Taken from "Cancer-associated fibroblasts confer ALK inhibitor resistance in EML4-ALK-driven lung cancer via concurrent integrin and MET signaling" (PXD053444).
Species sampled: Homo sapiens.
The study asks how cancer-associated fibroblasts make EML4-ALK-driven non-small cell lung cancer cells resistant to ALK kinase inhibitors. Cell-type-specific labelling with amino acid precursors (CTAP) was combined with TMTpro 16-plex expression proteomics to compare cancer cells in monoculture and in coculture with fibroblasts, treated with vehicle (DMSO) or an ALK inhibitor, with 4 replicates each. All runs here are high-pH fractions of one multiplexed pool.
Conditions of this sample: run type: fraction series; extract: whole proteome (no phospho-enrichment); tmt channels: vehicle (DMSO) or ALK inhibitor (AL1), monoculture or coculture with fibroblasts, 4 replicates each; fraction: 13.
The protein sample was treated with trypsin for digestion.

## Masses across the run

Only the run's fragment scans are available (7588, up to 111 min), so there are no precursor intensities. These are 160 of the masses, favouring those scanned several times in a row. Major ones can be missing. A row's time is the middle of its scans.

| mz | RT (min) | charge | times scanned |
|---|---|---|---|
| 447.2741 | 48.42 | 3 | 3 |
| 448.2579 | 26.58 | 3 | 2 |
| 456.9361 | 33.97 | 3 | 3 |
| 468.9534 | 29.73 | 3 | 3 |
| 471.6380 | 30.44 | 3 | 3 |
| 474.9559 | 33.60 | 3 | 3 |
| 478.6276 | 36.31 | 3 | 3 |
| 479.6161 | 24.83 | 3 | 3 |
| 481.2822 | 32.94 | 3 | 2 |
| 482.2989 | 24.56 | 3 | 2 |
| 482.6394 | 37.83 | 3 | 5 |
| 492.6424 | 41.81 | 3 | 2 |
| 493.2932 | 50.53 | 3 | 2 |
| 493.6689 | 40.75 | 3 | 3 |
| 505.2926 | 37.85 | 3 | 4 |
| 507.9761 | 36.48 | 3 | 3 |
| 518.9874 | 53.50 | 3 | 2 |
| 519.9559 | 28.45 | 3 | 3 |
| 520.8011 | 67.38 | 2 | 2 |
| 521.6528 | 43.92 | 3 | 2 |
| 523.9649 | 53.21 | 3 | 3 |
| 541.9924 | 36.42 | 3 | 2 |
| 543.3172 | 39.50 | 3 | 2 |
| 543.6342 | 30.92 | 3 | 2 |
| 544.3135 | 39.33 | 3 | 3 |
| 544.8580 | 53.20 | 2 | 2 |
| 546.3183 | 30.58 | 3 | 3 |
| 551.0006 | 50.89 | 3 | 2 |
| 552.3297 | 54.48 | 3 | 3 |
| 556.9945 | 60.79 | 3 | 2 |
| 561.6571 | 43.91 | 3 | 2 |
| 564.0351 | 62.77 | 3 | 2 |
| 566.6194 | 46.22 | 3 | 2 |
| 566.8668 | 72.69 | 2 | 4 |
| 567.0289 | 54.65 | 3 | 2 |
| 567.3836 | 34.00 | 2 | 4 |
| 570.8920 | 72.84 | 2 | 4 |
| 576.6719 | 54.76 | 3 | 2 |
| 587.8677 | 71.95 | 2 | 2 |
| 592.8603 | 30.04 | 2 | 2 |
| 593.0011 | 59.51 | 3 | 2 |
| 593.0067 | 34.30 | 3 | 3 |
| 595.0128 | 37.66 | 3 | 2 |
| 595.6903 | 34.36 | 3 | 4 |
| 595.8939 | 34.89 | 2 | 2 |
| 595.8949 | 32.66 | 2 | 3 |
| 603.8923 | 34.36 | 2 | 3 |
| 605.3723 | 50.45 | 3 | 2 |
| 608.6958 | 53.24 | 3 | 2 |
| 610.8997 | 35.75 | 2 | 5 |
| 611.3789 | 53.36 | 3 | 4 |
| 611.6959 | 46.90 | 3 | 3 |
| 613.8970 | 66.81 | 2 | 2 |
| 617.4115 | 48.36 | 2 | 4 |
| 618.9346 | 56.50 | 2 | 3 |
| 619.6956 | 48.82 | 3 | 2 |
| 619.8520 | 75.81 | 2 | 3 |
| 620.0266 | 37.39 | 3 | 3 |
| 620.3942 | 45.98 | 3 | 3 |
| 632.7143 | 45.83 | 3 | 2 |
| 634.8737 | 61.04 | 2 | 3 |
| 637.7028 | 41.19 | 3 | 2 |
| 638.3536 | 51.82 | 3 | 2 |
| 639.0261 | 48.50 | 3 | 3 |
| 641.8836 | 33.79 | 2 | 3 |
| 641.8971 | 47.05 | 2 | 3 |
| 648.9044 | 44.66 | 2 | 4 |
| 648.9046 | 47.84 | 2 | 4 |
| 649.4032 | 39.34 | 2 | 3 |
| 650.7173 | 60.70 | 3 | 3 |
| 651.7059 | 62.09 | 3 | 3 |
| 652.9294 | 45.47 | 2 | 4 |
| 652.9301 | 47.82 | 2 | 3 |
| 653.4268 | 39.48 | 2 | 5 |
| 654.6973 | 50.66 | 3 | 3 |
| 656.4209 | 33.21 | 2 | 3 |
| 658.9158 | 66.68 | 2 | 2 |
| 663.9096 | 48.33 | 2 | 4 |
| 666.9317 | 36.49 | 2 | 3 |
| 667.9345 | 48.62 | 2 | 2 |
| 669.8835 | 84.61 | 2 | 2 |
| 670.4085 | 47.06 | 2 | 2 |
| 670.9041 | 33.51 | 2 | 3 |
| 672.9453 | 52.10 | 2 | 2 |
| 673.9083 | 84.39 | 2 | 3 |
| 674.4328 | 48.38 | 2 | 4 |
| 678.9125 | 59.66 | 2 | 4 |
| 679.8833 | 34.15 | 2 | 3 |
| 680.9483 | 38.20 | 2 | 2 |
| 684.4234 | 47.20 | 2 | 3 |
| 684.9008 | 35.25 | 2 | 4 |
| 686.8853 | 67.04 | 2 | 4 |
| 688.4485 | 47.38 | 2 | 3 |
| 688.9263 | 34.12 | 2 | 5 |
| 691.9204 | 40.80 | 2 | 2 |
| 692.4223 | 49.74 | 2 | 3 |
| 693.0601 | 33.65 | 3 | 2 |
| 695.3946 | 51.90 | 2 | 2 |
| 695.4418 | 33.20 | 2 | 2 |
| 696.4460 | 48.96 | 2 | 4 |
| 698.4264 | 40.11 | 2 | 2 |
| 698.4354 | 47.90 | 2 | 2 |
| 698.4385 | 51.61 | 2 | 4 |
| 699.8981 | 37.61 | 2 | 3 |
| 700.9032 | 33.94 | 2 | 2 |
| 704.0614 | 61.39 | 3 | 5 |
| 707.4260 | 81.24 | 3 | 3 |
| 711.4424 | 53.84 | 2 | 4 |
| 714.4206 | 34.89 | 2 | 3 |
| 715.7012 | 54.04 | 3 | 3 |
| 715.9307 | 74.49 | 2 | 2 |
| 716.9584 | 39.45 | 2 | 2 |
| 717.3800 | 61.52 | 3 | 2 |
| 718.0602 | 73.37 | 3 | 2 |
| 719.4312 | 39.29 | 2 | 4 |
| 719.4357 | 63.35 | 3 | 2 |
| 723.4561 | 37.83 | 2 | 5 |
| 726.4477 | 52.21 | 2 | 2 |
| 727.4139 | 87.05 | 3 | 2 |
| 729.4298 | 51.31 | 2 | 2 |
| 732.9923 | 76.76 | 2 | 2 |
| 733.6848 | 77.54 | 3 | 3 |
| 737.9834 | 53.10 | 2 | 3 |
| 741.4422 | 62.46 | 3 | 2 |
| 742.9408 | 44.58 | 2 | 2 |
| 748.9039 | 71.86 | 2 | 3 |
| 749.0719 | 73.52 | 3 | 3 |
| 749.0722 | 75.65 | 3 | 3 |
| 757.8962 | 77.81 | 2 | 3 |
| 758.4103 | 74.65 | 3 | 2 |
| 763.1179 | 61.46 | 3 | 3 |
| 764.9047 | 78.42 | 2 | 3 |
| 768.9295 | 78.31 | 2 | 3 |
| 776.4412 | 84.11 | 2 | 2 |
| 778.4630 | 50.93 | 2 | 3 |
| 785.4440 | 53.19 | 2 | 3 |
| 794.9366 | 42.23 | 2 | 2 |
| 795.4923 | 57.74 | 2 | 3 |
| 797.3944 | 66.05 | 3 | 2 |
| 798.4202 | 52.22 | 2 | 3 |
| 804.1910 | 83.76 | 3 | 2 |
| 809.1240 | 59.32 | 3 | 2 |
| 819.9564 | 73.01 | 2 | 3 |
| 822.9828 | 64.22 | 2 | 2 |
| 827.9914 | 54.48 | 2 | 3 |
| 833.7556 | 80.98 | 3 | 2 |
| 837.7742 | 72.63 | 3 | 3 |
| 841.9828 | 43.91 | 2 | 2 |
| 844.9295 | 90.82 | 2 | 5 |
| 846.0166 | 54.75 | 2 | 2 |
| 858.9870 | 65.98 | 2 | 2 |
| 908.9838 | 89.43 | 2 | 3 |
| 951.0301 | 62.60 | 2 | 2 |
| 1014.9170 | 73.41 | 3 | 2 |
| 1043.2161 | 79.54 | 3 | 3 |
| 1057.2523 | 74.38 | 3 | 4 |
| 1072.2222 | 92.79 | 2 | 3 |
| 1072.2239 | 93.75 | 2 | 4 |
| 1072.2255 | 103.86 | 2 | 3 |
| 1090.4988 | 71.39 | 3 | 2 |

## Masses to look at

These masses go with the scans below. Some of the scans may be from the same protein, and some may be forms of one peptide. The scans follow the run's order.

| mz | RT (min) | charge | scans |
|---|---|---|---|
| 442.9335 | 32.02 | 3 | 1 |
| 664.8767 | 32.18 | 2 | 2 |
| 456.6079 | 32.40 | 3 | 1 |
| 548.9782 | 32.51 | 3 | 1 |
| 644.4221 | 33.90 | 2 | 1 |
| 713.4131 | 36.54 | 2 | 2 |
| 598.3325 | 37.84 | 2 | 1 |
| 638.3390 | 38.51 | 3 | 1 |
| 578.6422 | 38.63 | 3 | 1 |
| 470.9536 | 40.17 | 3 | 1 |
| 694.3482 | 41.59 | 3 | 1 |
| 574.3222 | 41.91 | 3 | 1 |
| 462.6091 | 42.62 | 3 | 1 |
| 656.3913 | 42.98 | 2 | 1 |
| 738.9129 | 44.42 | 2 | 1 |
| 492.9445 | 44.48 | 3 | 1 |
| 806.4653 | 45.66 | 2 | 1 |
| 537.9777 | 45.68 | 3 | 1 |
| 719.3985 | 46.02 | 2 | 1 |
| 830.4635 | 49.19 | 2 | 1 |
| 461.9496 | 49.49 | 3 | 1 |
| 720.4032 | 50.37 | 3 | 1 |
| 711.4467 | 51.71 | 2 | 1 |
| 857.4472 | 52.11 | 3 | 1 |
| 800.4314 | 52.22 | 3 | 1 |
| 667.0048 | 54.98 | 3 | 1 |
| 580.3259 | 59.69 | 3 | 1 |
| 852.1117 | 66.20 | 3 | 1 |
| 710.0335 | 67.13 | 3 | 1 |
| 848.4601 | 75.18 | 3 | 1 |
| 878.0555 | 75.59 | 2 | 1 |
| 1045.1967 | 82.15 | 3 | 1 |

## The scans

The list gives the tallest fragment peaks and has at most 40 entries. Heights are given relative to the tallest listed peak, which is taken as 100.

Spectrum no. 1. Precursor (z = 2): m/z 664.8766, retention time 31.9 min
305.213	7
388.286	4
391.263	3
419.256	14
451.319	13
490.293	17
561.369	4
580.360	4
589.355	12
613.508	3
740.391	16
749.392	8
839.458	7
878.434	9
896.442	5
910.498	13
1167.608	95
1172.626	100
Best candidate: [+304.2071]-GGAVC[+57.0215]EK[+304.2071], 99%
From: Agrin (AGRN, O00468)
Fragment annotation:
- tag ion, 305.213
- a2, 391.263
- b2, 419.256
- y1, 451.319
- b3, 490.293
- a4, 561.369
- y2, 580.360
- b4, 589.355
- y3, 740.391
- b5, 749.392
- y4, 839.458
- b6, 878.434
- y5, 910.498

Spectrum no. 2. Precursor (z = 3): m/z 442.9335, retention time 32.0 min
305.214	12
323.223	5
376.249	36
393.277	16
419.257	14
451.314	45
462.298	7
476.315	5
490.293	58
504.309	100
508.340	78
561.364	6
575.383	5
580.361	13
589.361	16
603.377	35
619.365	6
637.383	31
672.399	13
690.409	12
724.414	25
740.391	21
Best candidate: [+304.2071]-AQVSEGK[+304.2071], 99%
From: Peptidyl-prolyl cis-trans isomerase FKBP10 (FKBP10, Q96AY3)
Fragment annotation:
- tag ion, 305.214
- b1, 376.249
- y1, 451.314
- a2, 476.315
- b2, 504.309
- y2, 508.340
- a3, 575.383
- b3, 603.377
- y3, 637.383
- b4-H2O, 672.399
- b4, 690.409
- y4, 724.414

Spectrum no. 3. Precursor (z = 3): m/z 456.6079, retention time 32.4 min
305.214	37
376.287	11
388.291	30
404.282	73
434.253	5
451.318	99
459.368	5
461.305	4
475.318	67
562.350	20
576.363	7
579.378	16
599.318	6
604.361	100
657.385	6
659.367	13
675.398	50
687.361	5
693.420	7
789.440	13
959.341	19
Best candidate: [+304.2071]-VAEANQK[+304.2071], 99%
From: U4/U6 small nuclear ribonucleoprotein Prp31 (PRPF31, Q8WWY3)
Fragment annotation:
- tag ion, 305.214
- a1, 376.287
- b1, 404.282
- y1, 451.318
- b2, 475.318
- y2-NH3, 562.350
- a3, 576.363
- y2, 579.378
- b3, 604.361
- b4-H2O, 657.385
- b4, 675.398
- y3, 693.420
- b5, 789.440

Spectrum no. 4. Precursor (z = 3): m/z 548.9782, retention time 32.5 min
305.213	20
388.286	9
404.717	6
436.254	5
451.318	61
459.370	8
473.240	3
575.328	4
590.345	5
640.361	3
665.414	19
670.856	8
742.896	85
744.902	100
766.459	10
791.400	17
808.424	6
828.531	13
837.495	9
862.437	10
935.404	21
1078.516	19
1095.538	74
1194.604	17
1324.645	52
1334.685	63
Best candidate: [+304.2071]-MRSEATDVK[+304.2071], 99%
From: Myoferlin (MYOF, Q9NZM1)
Fragment annotation:
- tag ion, 305.213
- b4^2, 404.717
- b1, 436.254
- y1, 451.318
- b2-NH3, 575.328
- y3, 665.414
- y4, 766.459
- b4-NH3, 791.400
- b4, 808.424
- y5, 837.495
- b5-NH3, 862.437
- b7-NH3, 1078.516
- b7, 1095.538
- b8, 1194.604

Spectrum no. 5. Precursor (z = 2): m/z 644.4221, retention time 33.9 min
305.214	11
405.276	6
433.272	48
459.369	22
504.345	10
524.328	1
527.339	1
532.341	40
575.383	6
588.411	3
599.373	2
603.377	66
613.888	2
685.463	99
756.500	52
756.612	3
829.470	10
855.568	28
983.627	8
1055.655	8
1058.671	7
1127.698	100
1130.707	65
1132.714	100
Best candidate: unassigned

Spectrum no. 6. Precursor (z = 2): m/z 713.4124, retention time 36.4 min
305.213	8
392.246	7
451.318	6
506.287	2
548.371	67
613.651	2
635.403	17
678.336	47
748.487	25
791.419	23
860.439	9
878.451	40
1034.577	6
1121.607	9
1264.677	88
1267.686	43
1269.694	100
Best candidate: [+304.2071]-SNGDLSPK[+304.2071], 99%
From: MARCKS-related protein (MARCKSL1, P49006)
Fragment annotation:
- tag ion, 305.213
- b1, 392.246
- y1, 451.318
- b2, 506.287
- y2, 548.371
- y3, 635.403
- b4, 678.336
- y4, 748.487
- b5, 791.419
- b6-H2O, 860.439
- b6, 878.451
- y7, 1034.577

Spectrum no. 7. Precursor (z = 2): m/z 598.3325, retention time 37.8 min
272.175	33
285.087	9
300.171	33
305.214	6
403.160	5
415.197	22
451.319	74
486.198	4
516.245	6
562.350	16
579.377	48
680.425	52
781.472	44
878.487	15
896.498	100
Best candidate: IWDTTQK[+304.2071], 90%
From: WD repeat-containing protein 1 (WDR1, O75083)
Fragment annotation:
- a2, 272.175
- b2, 300.171
- tag ion, 305.214
- internal WDT, 403.160
- b3, 415.197
- y1, 451.319
- b4, 516.245
- y2-NH3, 562.350
- y2, 579.377
- y3, 680.425
- y4, 781.472
- y5-H2O, 878.487
- y5, 896.498

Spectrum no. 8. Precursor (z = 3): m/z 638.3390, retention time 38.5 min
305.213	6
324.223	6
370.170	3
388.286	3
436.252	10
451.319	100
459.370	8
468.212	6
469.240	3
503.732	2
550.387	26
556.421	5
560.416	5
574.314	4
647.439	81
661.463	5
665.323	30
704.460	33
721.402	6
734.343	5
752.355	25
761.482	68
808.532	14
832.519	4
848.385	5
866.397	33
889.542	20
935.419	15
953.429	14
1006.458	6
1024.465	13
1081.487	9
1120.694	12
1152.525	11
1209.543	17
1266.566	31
Best candidate: [+304.2071]-MNDSNSAGAGGPVK[+304.2071], 99%
From: Ras-related protein Rab-8B (RAB8B, Q92930)
Fragment annotation:
- tag ion, 305.213
- y3^2, 324.223
- b1, 436.252
- y1, 451.319
- y2, 550.387
- y3, 647.439
- b3, 665.323
- y4, 704.460
- b4-H2O, 734.343
- b4, 752.355
- y5, 761.482
- y6, 832.519
- b5-H2O, 848.385
- b5, 866.397
- y7, 889.542
- b6-H2O, 935.419
- b6, 953.429
- b7-H2O, 1006.458
- b7, 1024.465
- b8, 1081.487
- b9, 1152.525
- b10, 1209.543
- b11, 1266.566

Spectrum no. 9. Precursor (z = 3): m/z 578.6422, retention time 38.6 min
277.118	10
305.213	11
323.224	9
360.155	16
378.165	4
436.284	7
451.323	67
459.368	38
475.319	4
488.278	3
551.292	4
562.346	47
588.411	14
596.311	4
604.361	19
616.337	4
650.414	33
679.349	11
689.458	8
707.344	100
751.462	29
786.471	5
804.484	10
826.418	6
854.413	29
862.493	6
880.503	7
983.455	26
Best candidate: [+304.2071]-NC[+57.0215]QFETAQK[+304.2071], 99%
From: Disintegrin and metalloproteinase domain-containing protein 17 (ADAM17, P78536)
Fragment annotation:
- internal FE, 277.118
- tag ion, 305.213
- internal FET-H2O, 360.155
- internal FET, 378.165
- y1, 451.323
- a2, 551.292
- y2-NH3, 562.346
- y3, 650.414
- a3, 679.349
- b3, 707.344
- y4, 751.462
- a4, 826.418
- b4, 854.413
- y5-H2O, 862.493
- y5, 880.503
- b5, 983.455

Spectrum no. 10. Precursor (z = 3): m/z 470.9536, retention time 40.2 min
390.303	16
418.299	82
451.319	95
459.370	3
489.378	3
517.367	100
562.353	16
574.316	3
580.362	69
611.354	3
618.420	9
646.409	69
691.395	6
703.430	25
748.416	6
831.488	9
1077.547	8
Best candidate: [+304.2071]-LVEGQEK[+304.2071], 99%
From: Perilipin-3 (PLIN3, O60664)
Fragment annotation:
- a1, 390.303
- b1, 418.299
- y1, 451.319
- b2, 517.367
- y2-H2O, 562.353
- y2, 580.362
- a3, 618.420
- b3, 646.409
- y3-NH3, 691.395
- b4, 703.430
- y4-NH3, 748.416
- b5, 831.488

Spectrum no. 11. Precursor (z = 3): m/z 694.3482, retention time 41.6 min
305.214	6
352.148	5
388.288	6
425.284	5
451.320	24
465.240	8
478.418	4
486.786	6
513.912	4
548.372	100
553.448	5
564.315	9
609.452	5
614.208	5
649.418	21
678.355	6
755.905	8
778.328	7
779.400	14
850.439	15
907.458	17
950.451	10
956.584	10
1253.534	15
Best candidate: [+304.2071]-C[+57.0215]VGGTAGC[+57.0215]DSYTPK[+304.2071], 99%
From: Store-operated calcium entry-associated regulatory factor (SARAF, Q96BY9)
Fragment annotation:
- tag ion, 305.214
- internal SYT, 352.148
- y1, 451.320
- b1, 465.240
- y2, 548.372
- b2, 564.315
- y3, 649.418
- b4, 678.355
- b5, 779.400
- b6, 850.439
- b7, 907.458

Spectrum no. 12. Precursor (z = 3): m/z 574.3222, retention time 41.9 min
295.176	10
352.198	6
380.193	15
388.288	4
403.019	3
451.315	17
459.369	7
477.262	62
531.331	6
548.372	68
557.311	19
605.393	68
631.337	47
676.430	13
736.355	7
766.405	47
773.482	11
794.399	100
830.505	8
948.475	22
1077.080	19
Best candidate: [+304.2071]-GDPGYPGPAGPK[+304.2071], 99%
From: Collagen alpha-3(VI) chain (COL6A3, P12111)
Fragment annotation:
- internal PGPAG, 380.193
- y1, 451.315
- b2, 477.262
- y2, 548.372
- y3, 605.393
- b4, 631.337
- y4, 676.430
- a5, 766.405
- y5, 773.482
- b5, 794.399
- y6, 830.505
- b7, 948.475

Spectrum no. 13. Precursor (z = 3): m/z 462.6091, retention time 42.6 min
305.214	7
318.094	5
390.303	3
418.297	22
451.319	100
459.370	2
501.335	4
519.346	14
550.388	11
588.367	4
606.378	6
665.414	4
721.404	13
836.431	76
Best candidate: [+304.2071]-LTSDDVK[+304.2071], 99%
From: Small ribosomal subunit protein uS15 (RPS13, P62277) (or a close relative)
Fragment annotation:
- tag ion, 305.214
- internal SDD, 318.094
- a1, 390.303
- b1, 418.297
- y1, 451.319
- b2-H2O, 501.335
- b2, 519.346
- y2, 550.388
- b3-H2O, 588.367
- b3, 606.378
- y3, 665.414
- b4, 721.404
- b5, 836.431

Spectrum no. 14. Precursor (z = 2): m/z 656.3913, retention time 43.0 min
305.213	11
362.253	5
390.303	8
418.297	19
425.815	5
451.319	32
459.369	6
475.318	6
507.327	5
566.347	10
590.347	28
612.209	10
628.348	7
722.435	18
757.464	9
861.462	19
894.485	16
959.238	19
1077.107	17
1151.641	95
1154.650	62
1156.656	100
Best candidate: [+304.2071]-LGDGVDK[+304.2071], 98%
From: Cytochrome c oxidase assembly factor 7 (COA7, Q96BR5)
Fragment annotation:
- tag ion, 305.213
- a1, 390.303
- b1, 418.297
- y1, 451.319
- b2, 475.318
- y2, 566.347
- b3, 590.347
- y4, 722.435
- b6, 861.462
- y6, 894.485

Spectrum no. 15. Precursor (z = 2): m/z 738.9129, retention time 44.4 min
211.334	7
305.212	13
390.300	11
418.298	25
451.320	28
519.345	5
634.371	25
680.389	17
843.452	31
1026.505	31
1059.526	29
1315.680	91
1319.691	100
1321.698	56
Best candidate: [+304.2071]-ITDYGGDK[+304.2071], 99%
From: U5 small nuclear ribonucleoprotein 200 kDa helicase (SNRNP200, O75643)
Fragment annotation:
- tag ion, 305.212
- a1, 390.300
- b1, 418.298
- y1, 451.320
- b2, 519.345
- b3, 634.371
- y4, 680.389
- y5, 843.452
- b7, 1026.505
- y7, 1059.526

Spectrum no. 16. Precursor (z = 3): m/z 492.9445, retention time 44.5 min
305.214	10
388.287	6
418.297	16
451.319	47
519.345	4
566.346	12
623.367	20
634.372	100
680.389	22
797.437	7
Same neutral mass as scan 15, in a different charge state and at about the same time. Shared peaks include scan 15's b1, b2, b3, y1 and y4.
Best candidate: [+304.2071]-ITDYGGDK[+304.2071], 99%
From: U5 small nuclear ribonucleoprotein 200 kDa helicase (SNRNP200, O75643)
Fragment annotation:
- tag ion, 305.214
- b1, 418.297
- y1, 451.319
- b2, 519.345
- y2, 566.346
- y3, 623.367
- b3, 634.372
- y4, 680.389
- b4, 797.437

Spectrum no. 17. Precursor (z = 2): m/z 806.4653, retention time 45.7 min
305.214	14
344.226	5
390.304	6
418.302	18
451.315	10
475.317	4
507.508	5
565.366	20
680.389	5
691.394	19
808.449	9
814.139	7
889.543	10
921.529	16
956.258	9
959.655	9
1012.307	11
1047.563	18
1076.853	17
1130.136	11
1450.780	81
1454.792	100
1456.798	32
Best candidate: [+304.2071]-IGTDIQDNK[+304.2071], 99%
From: Farnesyl pyrophosphate synthase (FDPS, P14324)
Fragment annotation:
- tag ion, 305.214
- a1, 390.304
- b1, 418.302
- y1, 451.315
- b2, 475.317
- y2, 565.366
- y3, 680.389
- b4, 691.394
- y4, 808.449
- y5, 921.529
- b7, 1047.563

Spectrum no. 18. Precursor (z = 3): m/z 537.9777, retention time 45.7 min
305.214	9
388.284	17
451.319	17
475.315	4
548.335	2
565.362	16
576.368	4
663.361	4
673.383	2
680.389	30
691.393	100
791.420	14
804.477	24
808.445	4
The same neutral mass as scan 17, at another charge and at about the same time. Shared peaks include that scan's b2, b4, y1, y2, y3 and y4.
Best candidate: [+304.2071]-IGTDIQDNK[+304.2071], 99%
From: Farnesyl pyrophosphate synthase (FDPS, P14324)
Fragment annotation:
- tag ion, 305.214
- y1, 451.319
- b2, 475.315
- y2-NH3, 548.335
- y2, 565.362
- b3, 576.368
- y3-NH3, 663.361
- b4-H2O, 673.383
- y3, 680.389
- b4, 691.393
- y4-NH3, 791.420
- b5, 804.477
- y4, 808.445

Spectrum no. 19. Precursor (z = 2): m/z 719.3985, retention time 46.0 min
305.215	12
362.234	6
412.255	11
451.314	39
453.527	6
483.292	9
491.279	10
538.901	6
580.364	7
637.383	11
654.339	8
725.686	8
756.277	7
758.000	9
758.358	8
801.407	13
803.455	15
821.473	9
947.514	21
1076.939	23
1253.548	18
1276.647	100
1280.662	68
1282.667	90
Best candidate: [+304.2071]-GEYFGEK[+304.2071], 99%
From: cGMP-dependent protein kinase 2 (PRKG2, Q13237)
Fragment annotation:
- tag ion, 305.215
- b1, 362.234
- y1, 451.314
- b2, 491.279
- y2, 580.364
- y3, 637.383
- b3, 654.339
- b4, 801.407
- y5, 947.514

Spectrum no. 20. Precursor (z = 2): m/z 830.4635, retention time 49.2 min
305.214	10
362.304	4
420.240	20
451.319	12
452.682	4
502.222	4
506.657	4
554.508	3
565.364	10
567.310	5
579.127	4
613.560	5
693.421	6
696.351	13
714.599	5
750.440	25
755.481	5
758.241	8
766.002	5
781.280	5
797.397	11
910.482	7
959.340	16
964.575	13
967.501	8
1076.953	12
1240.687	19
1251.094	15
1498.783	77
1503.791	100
Best candidate: [+304.2071]-DFETIGQNK[+304.2071], 99%
From: Myoferlin (MYOF, Q9NZM1)
Fragment annotation:
- tag ion, 305.214
- b1, 420.240
- y1, 451.319
- y2, 565.364
- b2, 567.310
- y3, 693.421
- b3, 696.351
- y4, 750.440
- b4, 797.397
- b5, 910.482
- y6, 964.575
- b6, 967.501
- y8, 1240.687

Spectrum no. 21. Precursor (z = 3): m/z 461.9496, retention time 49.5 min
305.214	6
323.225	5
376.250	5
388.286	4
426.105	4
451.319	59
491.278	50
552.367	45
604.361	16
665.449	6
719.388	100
Best candidate: [+304.2071]-ADIDLTK[+304.2071], 90%; [+304.2071]-ADLDITK[+304.2071], 5%
From: Small ribosomal subunit protein uS13 (RPS18, P62269) (or a close relative)
Fragment annotation, taking the likeliest candidate:
- tag ion, 305.214
- b1, 376.250
- y1, 451.319
- b2, 491.278
- y2, 552.367
- b3, 604.361
- y3, 665.449
- b4, 719.388

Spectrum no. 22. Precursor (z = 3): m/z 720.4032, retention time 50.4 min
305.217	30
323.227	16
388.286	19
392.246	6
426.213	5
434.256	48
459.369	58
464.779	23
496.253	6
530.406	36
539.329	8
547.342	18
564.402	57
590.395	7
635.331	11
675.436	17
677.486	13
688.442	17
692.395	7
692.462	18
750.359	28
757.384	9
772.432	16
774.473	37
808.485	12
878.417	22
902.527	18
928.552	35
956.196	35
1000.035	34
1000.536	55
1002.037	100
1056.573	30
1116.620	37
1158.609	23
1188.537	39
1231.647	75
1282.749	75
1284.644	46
Best candidate: [+304.2071]-ELNIQVDDSYARK[+304.2071], 99%
From: 1-phosphatidylinositol 4,5-bisphosphate phosphodiesterase delta-1 (PLCD1, P51178)
Fragment annotation:
- b1, 434.256
- y5^2, 464.779
- b2, 547.342
- y2-NH3, 590.395
- b4, 774.473
- b5, 902.527
- y5, 928.552
- b7, 1116.620
- y7, 1158.609
- b8, 1231.647

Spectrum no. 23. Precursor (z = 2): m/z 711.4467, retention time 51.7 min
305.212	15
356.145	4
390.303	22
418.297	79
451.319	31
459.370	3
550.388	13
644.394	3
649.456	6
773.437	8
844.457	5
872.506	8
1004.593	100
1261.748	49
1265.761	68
Best candidate: [+304.2071]-LPEEVVK[+304.2071], 98%
From: U5 small nuclear ribonucleoprotein 200 kDa helicase (SNRNP200, O75643)
Fragment annotation:
- tag ion, 305.212
- internal PEE, 356.145
- a1, 390.303
- b1, 418.297
- y1, 451.319
- y2, 550.388
- b3, 644.394
- y3, 649.456
- b4, 773.437
- b5, 872.506
- y6, 1004.593

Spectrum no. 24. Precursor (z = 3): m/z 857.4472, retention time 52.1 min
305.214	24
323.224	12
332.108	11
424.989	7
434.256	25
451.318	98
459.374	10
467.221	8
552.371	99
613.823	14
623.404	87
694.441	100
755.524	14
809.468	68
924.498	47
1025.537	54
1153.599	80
Best candidate: [+304.2071]-ENRLC[+57.0215]YYIGATDDAATK[+304.2071] with an M+1 precursor, 99%
From: Mesencephalic astrocyte-derived neurotrophic factor (MANF, P55145)
Fragment annotation:
- tag ion, 305.214
- internal TDD, 332.108
- b1, 434.256
- y1, 451.318
- y2, 552.371
- y3, 623.404
- y4, 694.441
- y5, 809.468
- y6, 924.498
- y7, 1025.537
- y9, 1153.599

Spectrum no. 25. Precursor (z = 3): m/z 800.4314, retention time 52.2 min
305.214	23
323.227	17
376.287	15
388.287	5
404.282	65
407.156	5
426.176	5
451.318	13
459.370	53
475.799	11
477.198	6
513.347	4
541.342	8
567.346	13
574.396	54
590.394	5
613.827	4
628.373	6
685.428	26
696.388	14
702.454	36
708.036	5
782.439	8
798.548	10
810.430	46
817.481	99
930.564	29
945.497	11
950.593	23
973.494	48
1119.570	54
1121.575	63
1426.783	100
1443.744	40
Best candidate: [+304.2071]-VYENYPTYDLTERK[+304.2071], 99%
From: Protein DEK (DEK, P35659)
Fragment annotation:
- tag ion, 305.214
- a1, 376.287
- b1, 404.282
- internal YEN, 407.156
- y1, 451.318
- y5^2, 475.799
- internal PTYD, 477.198
- b2, 567.346
- y2-NH3, 590.394
- b3, 696.388
- a4, 782.439
- b4, 810.430
- a5, 945.497
- y5, 950.593
- b5, 973.494
- y9, 1426.783

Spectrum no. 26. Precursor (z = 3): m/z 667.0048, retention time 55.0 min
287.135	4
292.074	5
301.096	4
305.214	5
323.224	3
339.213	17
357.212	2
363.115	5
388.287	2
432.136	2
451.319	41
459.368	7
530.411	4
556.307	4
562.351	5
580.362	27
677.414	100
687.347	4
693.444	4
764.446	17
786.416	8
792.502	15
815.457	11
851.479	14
Best candidate: GVLSQAMVMC[+57.0215]ASSPEK[+304.2071], 99%
From: Aminoacyl tRNA synthase complex-interacting multifunctional protein 1 (AIMP1, Q12904)
Fragment annotation:
- internal SQA, 287.135
- tag ion, 305.214
- y3^2, 339.213
- b4, 357.212
- internal MC[+57.0215]A, 363.115
- y1, 451.319
- b6, 556.307
- y2-H2O, 562.351
- y2, 580.362
- y3, 677.414
- b7, 687.347
- y4, 764.446
- b8, 786.416
- y5, 851.479

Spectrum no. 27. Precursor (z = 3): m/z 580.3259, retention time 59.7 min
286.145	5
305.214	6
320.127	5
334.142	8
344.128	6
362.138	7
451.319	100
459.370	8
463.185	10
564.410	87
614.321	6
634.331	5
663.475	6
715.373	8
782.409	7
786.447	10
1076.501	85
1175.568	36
Best candidate: [+42.0106]-TSMTQSLREVIK[+304.2071], 90%
From: Acyl-coenzyme A thioesterase 13 (ACOT13, Q9NPJ3)
Fragment annotation:
- tag ion, 305.214
- internal SMT, 320.127
- a3, 334.142
- b3-H2O, 344.128
- b3, 362.138
- y1, 451.319
- b4, 463.185
- y3, 663.475
- b9, 1076.501
- b10, 1175.568

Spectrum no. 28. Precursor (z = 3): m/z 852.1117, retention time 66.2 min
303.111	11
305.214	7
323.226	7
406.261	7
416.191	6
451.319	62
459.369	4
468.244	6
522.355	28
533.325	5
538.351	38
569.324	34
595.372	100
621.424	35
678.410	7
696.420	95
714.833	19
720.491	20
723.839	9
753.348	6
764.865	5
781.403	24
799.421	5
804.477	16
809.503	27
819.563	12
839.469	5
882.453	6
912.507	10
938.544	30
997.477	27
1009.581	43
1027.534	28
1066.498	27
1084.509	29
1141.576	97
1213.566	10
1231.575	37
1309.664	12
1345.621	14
Best candidate: [+304.2071]-TYPDTDSFNTVAEITGSK[+304.2071], 99%
From: Carboxypeptidase Q (CPQ, Q9Y646)
Fragment annotation:
- tag ion, 305.214
- b1, 406.261
- y1, 451.319
- y2, 538.351
- b2, 569.324
- y3, 595.372
- y4-H2O, 678.410
- y4, 696.420
- b4, 781.403
- y5, 809.503
- b5, 882.453
- y6, 938.544
- b6, 997.477
- y7, 1009.581
- b7-H2O, 1066.498
- b7, 1084.509
- b8-H2O, 1213.566
- b8, 1231.575
- b9, 1345.621

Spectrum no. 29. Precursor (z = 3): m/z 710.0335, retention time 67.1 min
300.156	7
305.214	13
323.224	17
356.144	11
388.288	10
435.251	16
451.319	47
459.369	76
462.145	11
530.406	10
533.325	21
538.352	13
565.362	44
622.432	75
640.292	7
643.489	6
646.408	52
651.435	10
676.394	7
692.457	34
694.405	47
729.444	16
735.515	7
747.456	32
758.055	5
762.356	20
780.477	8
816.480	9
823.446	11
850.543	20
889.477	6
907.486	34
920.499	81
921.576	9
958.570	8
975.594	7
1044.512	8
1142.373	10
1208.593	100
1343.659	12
Best candidate: [+304.2071]-DLLTC[+57.0215]WDPEENK[+304.2071], 99%
From: HLA class II histocompatibility antigen, DM beta chain (HLA-DMB, P28068)
Fragment annotation:
- tag ion, 305.214
- internal PEE, 356.144
- y1, 451.319
- internal C[+57.0215]WD, 462.145
- b2, 533.325
- y2, 565.362
- b3, 646.408
- y3-H2O, 676.394
- y3, 694.405
- b4-H2O, 729.444
- b4, 747.456
- y4, 823.446
- b5-H2O, 889.477
- b5, 907.486
- y5, 920.499
- b7, 1208.593

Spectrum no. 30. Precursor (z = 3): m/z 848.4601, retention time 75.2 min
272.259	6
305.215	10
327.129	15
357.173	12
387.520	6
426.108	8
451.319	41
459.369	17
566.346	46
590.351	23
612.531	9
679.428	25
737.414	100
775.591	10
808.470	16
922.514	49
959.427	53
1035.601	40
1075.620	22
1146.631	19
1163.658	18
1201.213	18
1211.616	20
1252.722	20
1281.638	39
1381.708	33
Best candidate: [+304.2071]-EGVFPDNFAVQINELDK[+304.2071], 99%
From: CD2-associated protein (CD2AP, Q9Y5K6)
Fragment annotation:
- tag ion, 305.215
- internal PDN, 327.129
- internal INE, 357.173
- y1, 451.319
- y2, 566.346
- b3, 590.351
- y3, 679.428
- b4, 737.414
- y4, 808.470
- y5, 922.514
- y6, 1035.601
- y7-NH3, 1146.631
- y7, 1163.658
- b9, 1281.638

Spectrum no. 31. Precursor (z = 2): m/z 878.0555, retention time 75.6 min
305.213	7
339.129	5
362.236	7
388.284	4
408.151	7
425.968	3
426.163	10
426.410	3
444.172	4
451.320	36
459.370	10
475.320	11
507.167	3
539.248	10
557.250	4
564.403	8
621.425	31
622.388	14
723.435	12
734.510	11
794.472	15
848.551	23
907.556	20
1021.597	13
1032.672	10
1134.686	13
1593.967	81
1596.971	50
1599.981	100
Best candidate: [+304.2071]-GLFTAINLGLK[+304.2071], 99%
From: Sphingomyelin phosphodiesterase (SMPD1, P17405)
Fragment annotation:
- tag ion, 305.213
- b1, 362.236
- y1, 451.320
- b2, 475.320
- y2, 564.403
- y3, 621.425
- b3, 622.388
- b4, 723.435
- y4, 734.510
- b5, 794.472
- y5, 848.551
- b6, 907.556
- b7, 1021.597
- y7, 1032.672
- b8, 1134.686

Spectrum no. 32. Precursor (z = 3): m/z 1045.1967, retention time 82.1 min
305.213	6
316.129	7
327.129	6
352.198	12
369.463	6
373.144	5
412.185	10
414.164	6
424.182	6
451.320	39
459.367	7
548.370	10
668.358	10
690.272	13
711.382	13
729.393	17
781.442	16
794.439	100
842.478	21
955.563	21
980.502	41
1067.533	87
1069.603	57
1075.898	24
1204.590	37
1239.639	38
Best candidate: [+304.2071]-FSELSEELLWEYVHSGEPMDK[+304.2071], 90%
From: Probable bifunctional dTTP/UTP pyrophosphatase/methyltransferase protein (ASMTL, O95671)
Fragment annotation:
- tag ion, 305.213
- internal WE, 316.129
- y1, 451.320
- b3, 668.358
- b4, 781.442
- y4, 794.439
- y6, 980.502
- y7, 1067.533
- y8, 1204.590
- b8, 1239.639

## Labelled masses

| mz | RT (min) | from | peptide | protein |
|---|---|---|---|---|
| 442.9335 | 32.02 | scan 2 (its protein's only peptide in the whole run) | [+304.2071]-AQVSEGK[+304.2071] | FKBP10 (rests on one peptide) |
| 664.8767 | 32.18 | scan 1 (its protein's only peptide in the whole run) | [+304.2071]-GGAVC[+57.0215]EK[+304.2071] | AGRN (rests on one peptide) |
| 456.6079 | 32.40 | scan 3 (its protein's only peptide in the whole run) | [+304.2071]-VAEANQK[+304.2071] | PRPF31 (rests on one peptide) |
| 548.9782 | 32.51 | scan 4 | [+304.2071]-MRSEATDVK[+304.2071] | MYOF |
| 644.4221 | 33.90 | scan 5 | no label | - |
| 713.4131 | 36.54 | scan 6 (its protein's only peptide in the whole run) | [+304.2071]-SNGDLSPK[+304.2071] | MARCKSL1 (rests on one peptide) |
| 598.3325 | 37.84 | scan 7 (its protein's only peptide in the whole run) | IWDTTQK[+304.2071] | WDR1 (rests on one peptide) |
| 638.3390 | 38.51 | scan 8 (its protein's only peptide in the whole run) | [+304.2071]-MNDSNSAGAGGPVK[+304.2071] | RAB8B (rests on one peptide) |
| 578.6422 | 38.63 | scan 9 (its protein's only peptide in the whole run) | [+304.2071]-NC[+57.0215]QFETAQK[+304.2071] | ADAM17 (rests on one peptide) |
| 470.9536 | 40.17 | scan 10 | [+304.2071]-LVEGQEK[+304.2071] | PLIN3 |
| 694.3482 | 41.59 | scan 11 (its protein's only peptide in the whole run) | [+304.2071]-C[+57.0215]VGGTAGC[+57.0215]DSYTPK[+304.2071] | SARAF (rests on one peptide) |
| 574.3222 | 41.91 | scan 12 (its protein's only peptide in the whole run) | [+304.2071]-GDPGYPGPAGPK[+304.2071] | COL6A3 (rests on one peptide) |
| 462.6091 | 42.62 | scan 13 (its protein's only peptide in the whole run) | [+304.2071]-LTSDDVK[+304.2071] | RPS13 (or a close relative) (rests on one peptide) |
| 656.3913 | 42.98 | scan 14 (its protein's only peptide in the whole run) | [+304.2071]-LGDGVDK[+304.2071] | COA7 (rests on one peptide) |
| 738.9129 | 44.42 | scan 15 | [+304.2071]-ITDYGGDK[+304.2071] | SNRNP200 |
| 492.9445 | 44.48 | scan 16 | [+304.2071]-ITDYGGDK[+304.2071] | SNRNP200 |
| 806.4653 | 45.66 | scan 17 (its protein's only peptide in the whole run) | [+304.2071]-IGTDIQDNK[+304.2071] | FDPS (rests on one peptide) |
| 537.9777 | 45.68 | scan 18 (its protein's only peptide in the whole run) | [+304.2071]-IGTDIQDNK[+304.2071] | FDPS (rests on one peptide) |
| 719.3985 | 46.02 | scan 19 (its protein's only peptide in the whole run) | [+304.2071]-GEYFGEK[+304.2071] | PRKG2 (rests on one peptide) |
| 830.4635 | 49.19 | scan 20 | [+304.2071]-DFETIGQNK[+304.2071] | MYOF |
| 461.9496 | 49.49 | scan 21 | [+304.2071]-ADIDLTK[+304.2071] | RPS18 (or a close relative) |
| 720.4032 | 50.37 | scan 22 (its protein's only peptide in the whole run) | [+304.2071]-ELNIQVDDSYARK[+304.2071] | PLCD1 (rests on one peptide) |
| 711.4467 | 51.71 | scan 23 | [+304.2071]-LPEEVVK[+304.2071] | SNRNP200 |
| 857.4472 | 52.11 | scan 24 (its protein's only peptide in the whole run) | [+304.2071]-ENRLC[+57.0215]YYIGATDDAATK[+304.2071] with an M+1 precursor | MANF (rests on one peptide) |
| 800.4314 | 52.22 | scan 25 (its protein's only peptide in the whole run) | [+304.2071]-VYENYPTYDLTERK[+304.2071] | DEK (rests on one peptide) |
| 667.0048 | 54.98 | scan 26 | GVLSQAMVMC[+57.0215]ASSPEK[+304.2071] | AIMP1 |
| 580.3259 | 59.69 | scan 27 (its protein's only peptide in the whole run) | [+42.0106]-TSMTQSLREVIK[+304.2071] | ACOT13 (rests on one peptide) |
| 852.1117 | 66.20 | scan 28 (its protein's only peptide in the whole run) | [+304.2071]-TYPDTDSFNTVAEITGSK[+304.2071] | CPQ (rests on one peptide) |
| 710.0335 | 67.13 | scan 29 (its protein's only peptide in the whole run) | [+304.2071]-DLLTC[+57.0215]WDPEENK[+304.2071] | HLA-DMB (rests on one peptide) |
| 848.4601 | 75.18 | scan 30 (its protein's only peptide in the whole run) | [+304.2071]-EGVFPDNFAVQINELDK[+304.2071] | CD2AP (rests on one peptide) |
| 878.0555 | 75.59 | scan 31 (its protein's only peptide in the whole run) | [+304.2071]-GLFTAINLGLK[+304.2071] | SMPD1 (rests on one peptide) |
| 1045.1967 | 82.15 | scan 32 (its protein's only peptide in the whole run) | [+304.2071]-FSELSEELLWEYVHSGEPMDK[+304.2071] | ASMTL (rests on one peptide) |

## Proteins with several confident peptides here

- Scans 4 and 20: 2 peptides of Myoferlin (MYOF, Q9NZM1). These scans cover residues 71-79 and 740-748 of its 2061 residues.
- Scans 15, 16 and 23: 2 peptides of U5 small nuclear ribonucleoprotein 200 kDa helicase (SNRNP200, O75643). These scans cover residues 179-186 and 1135-1141 of its 2136 residues.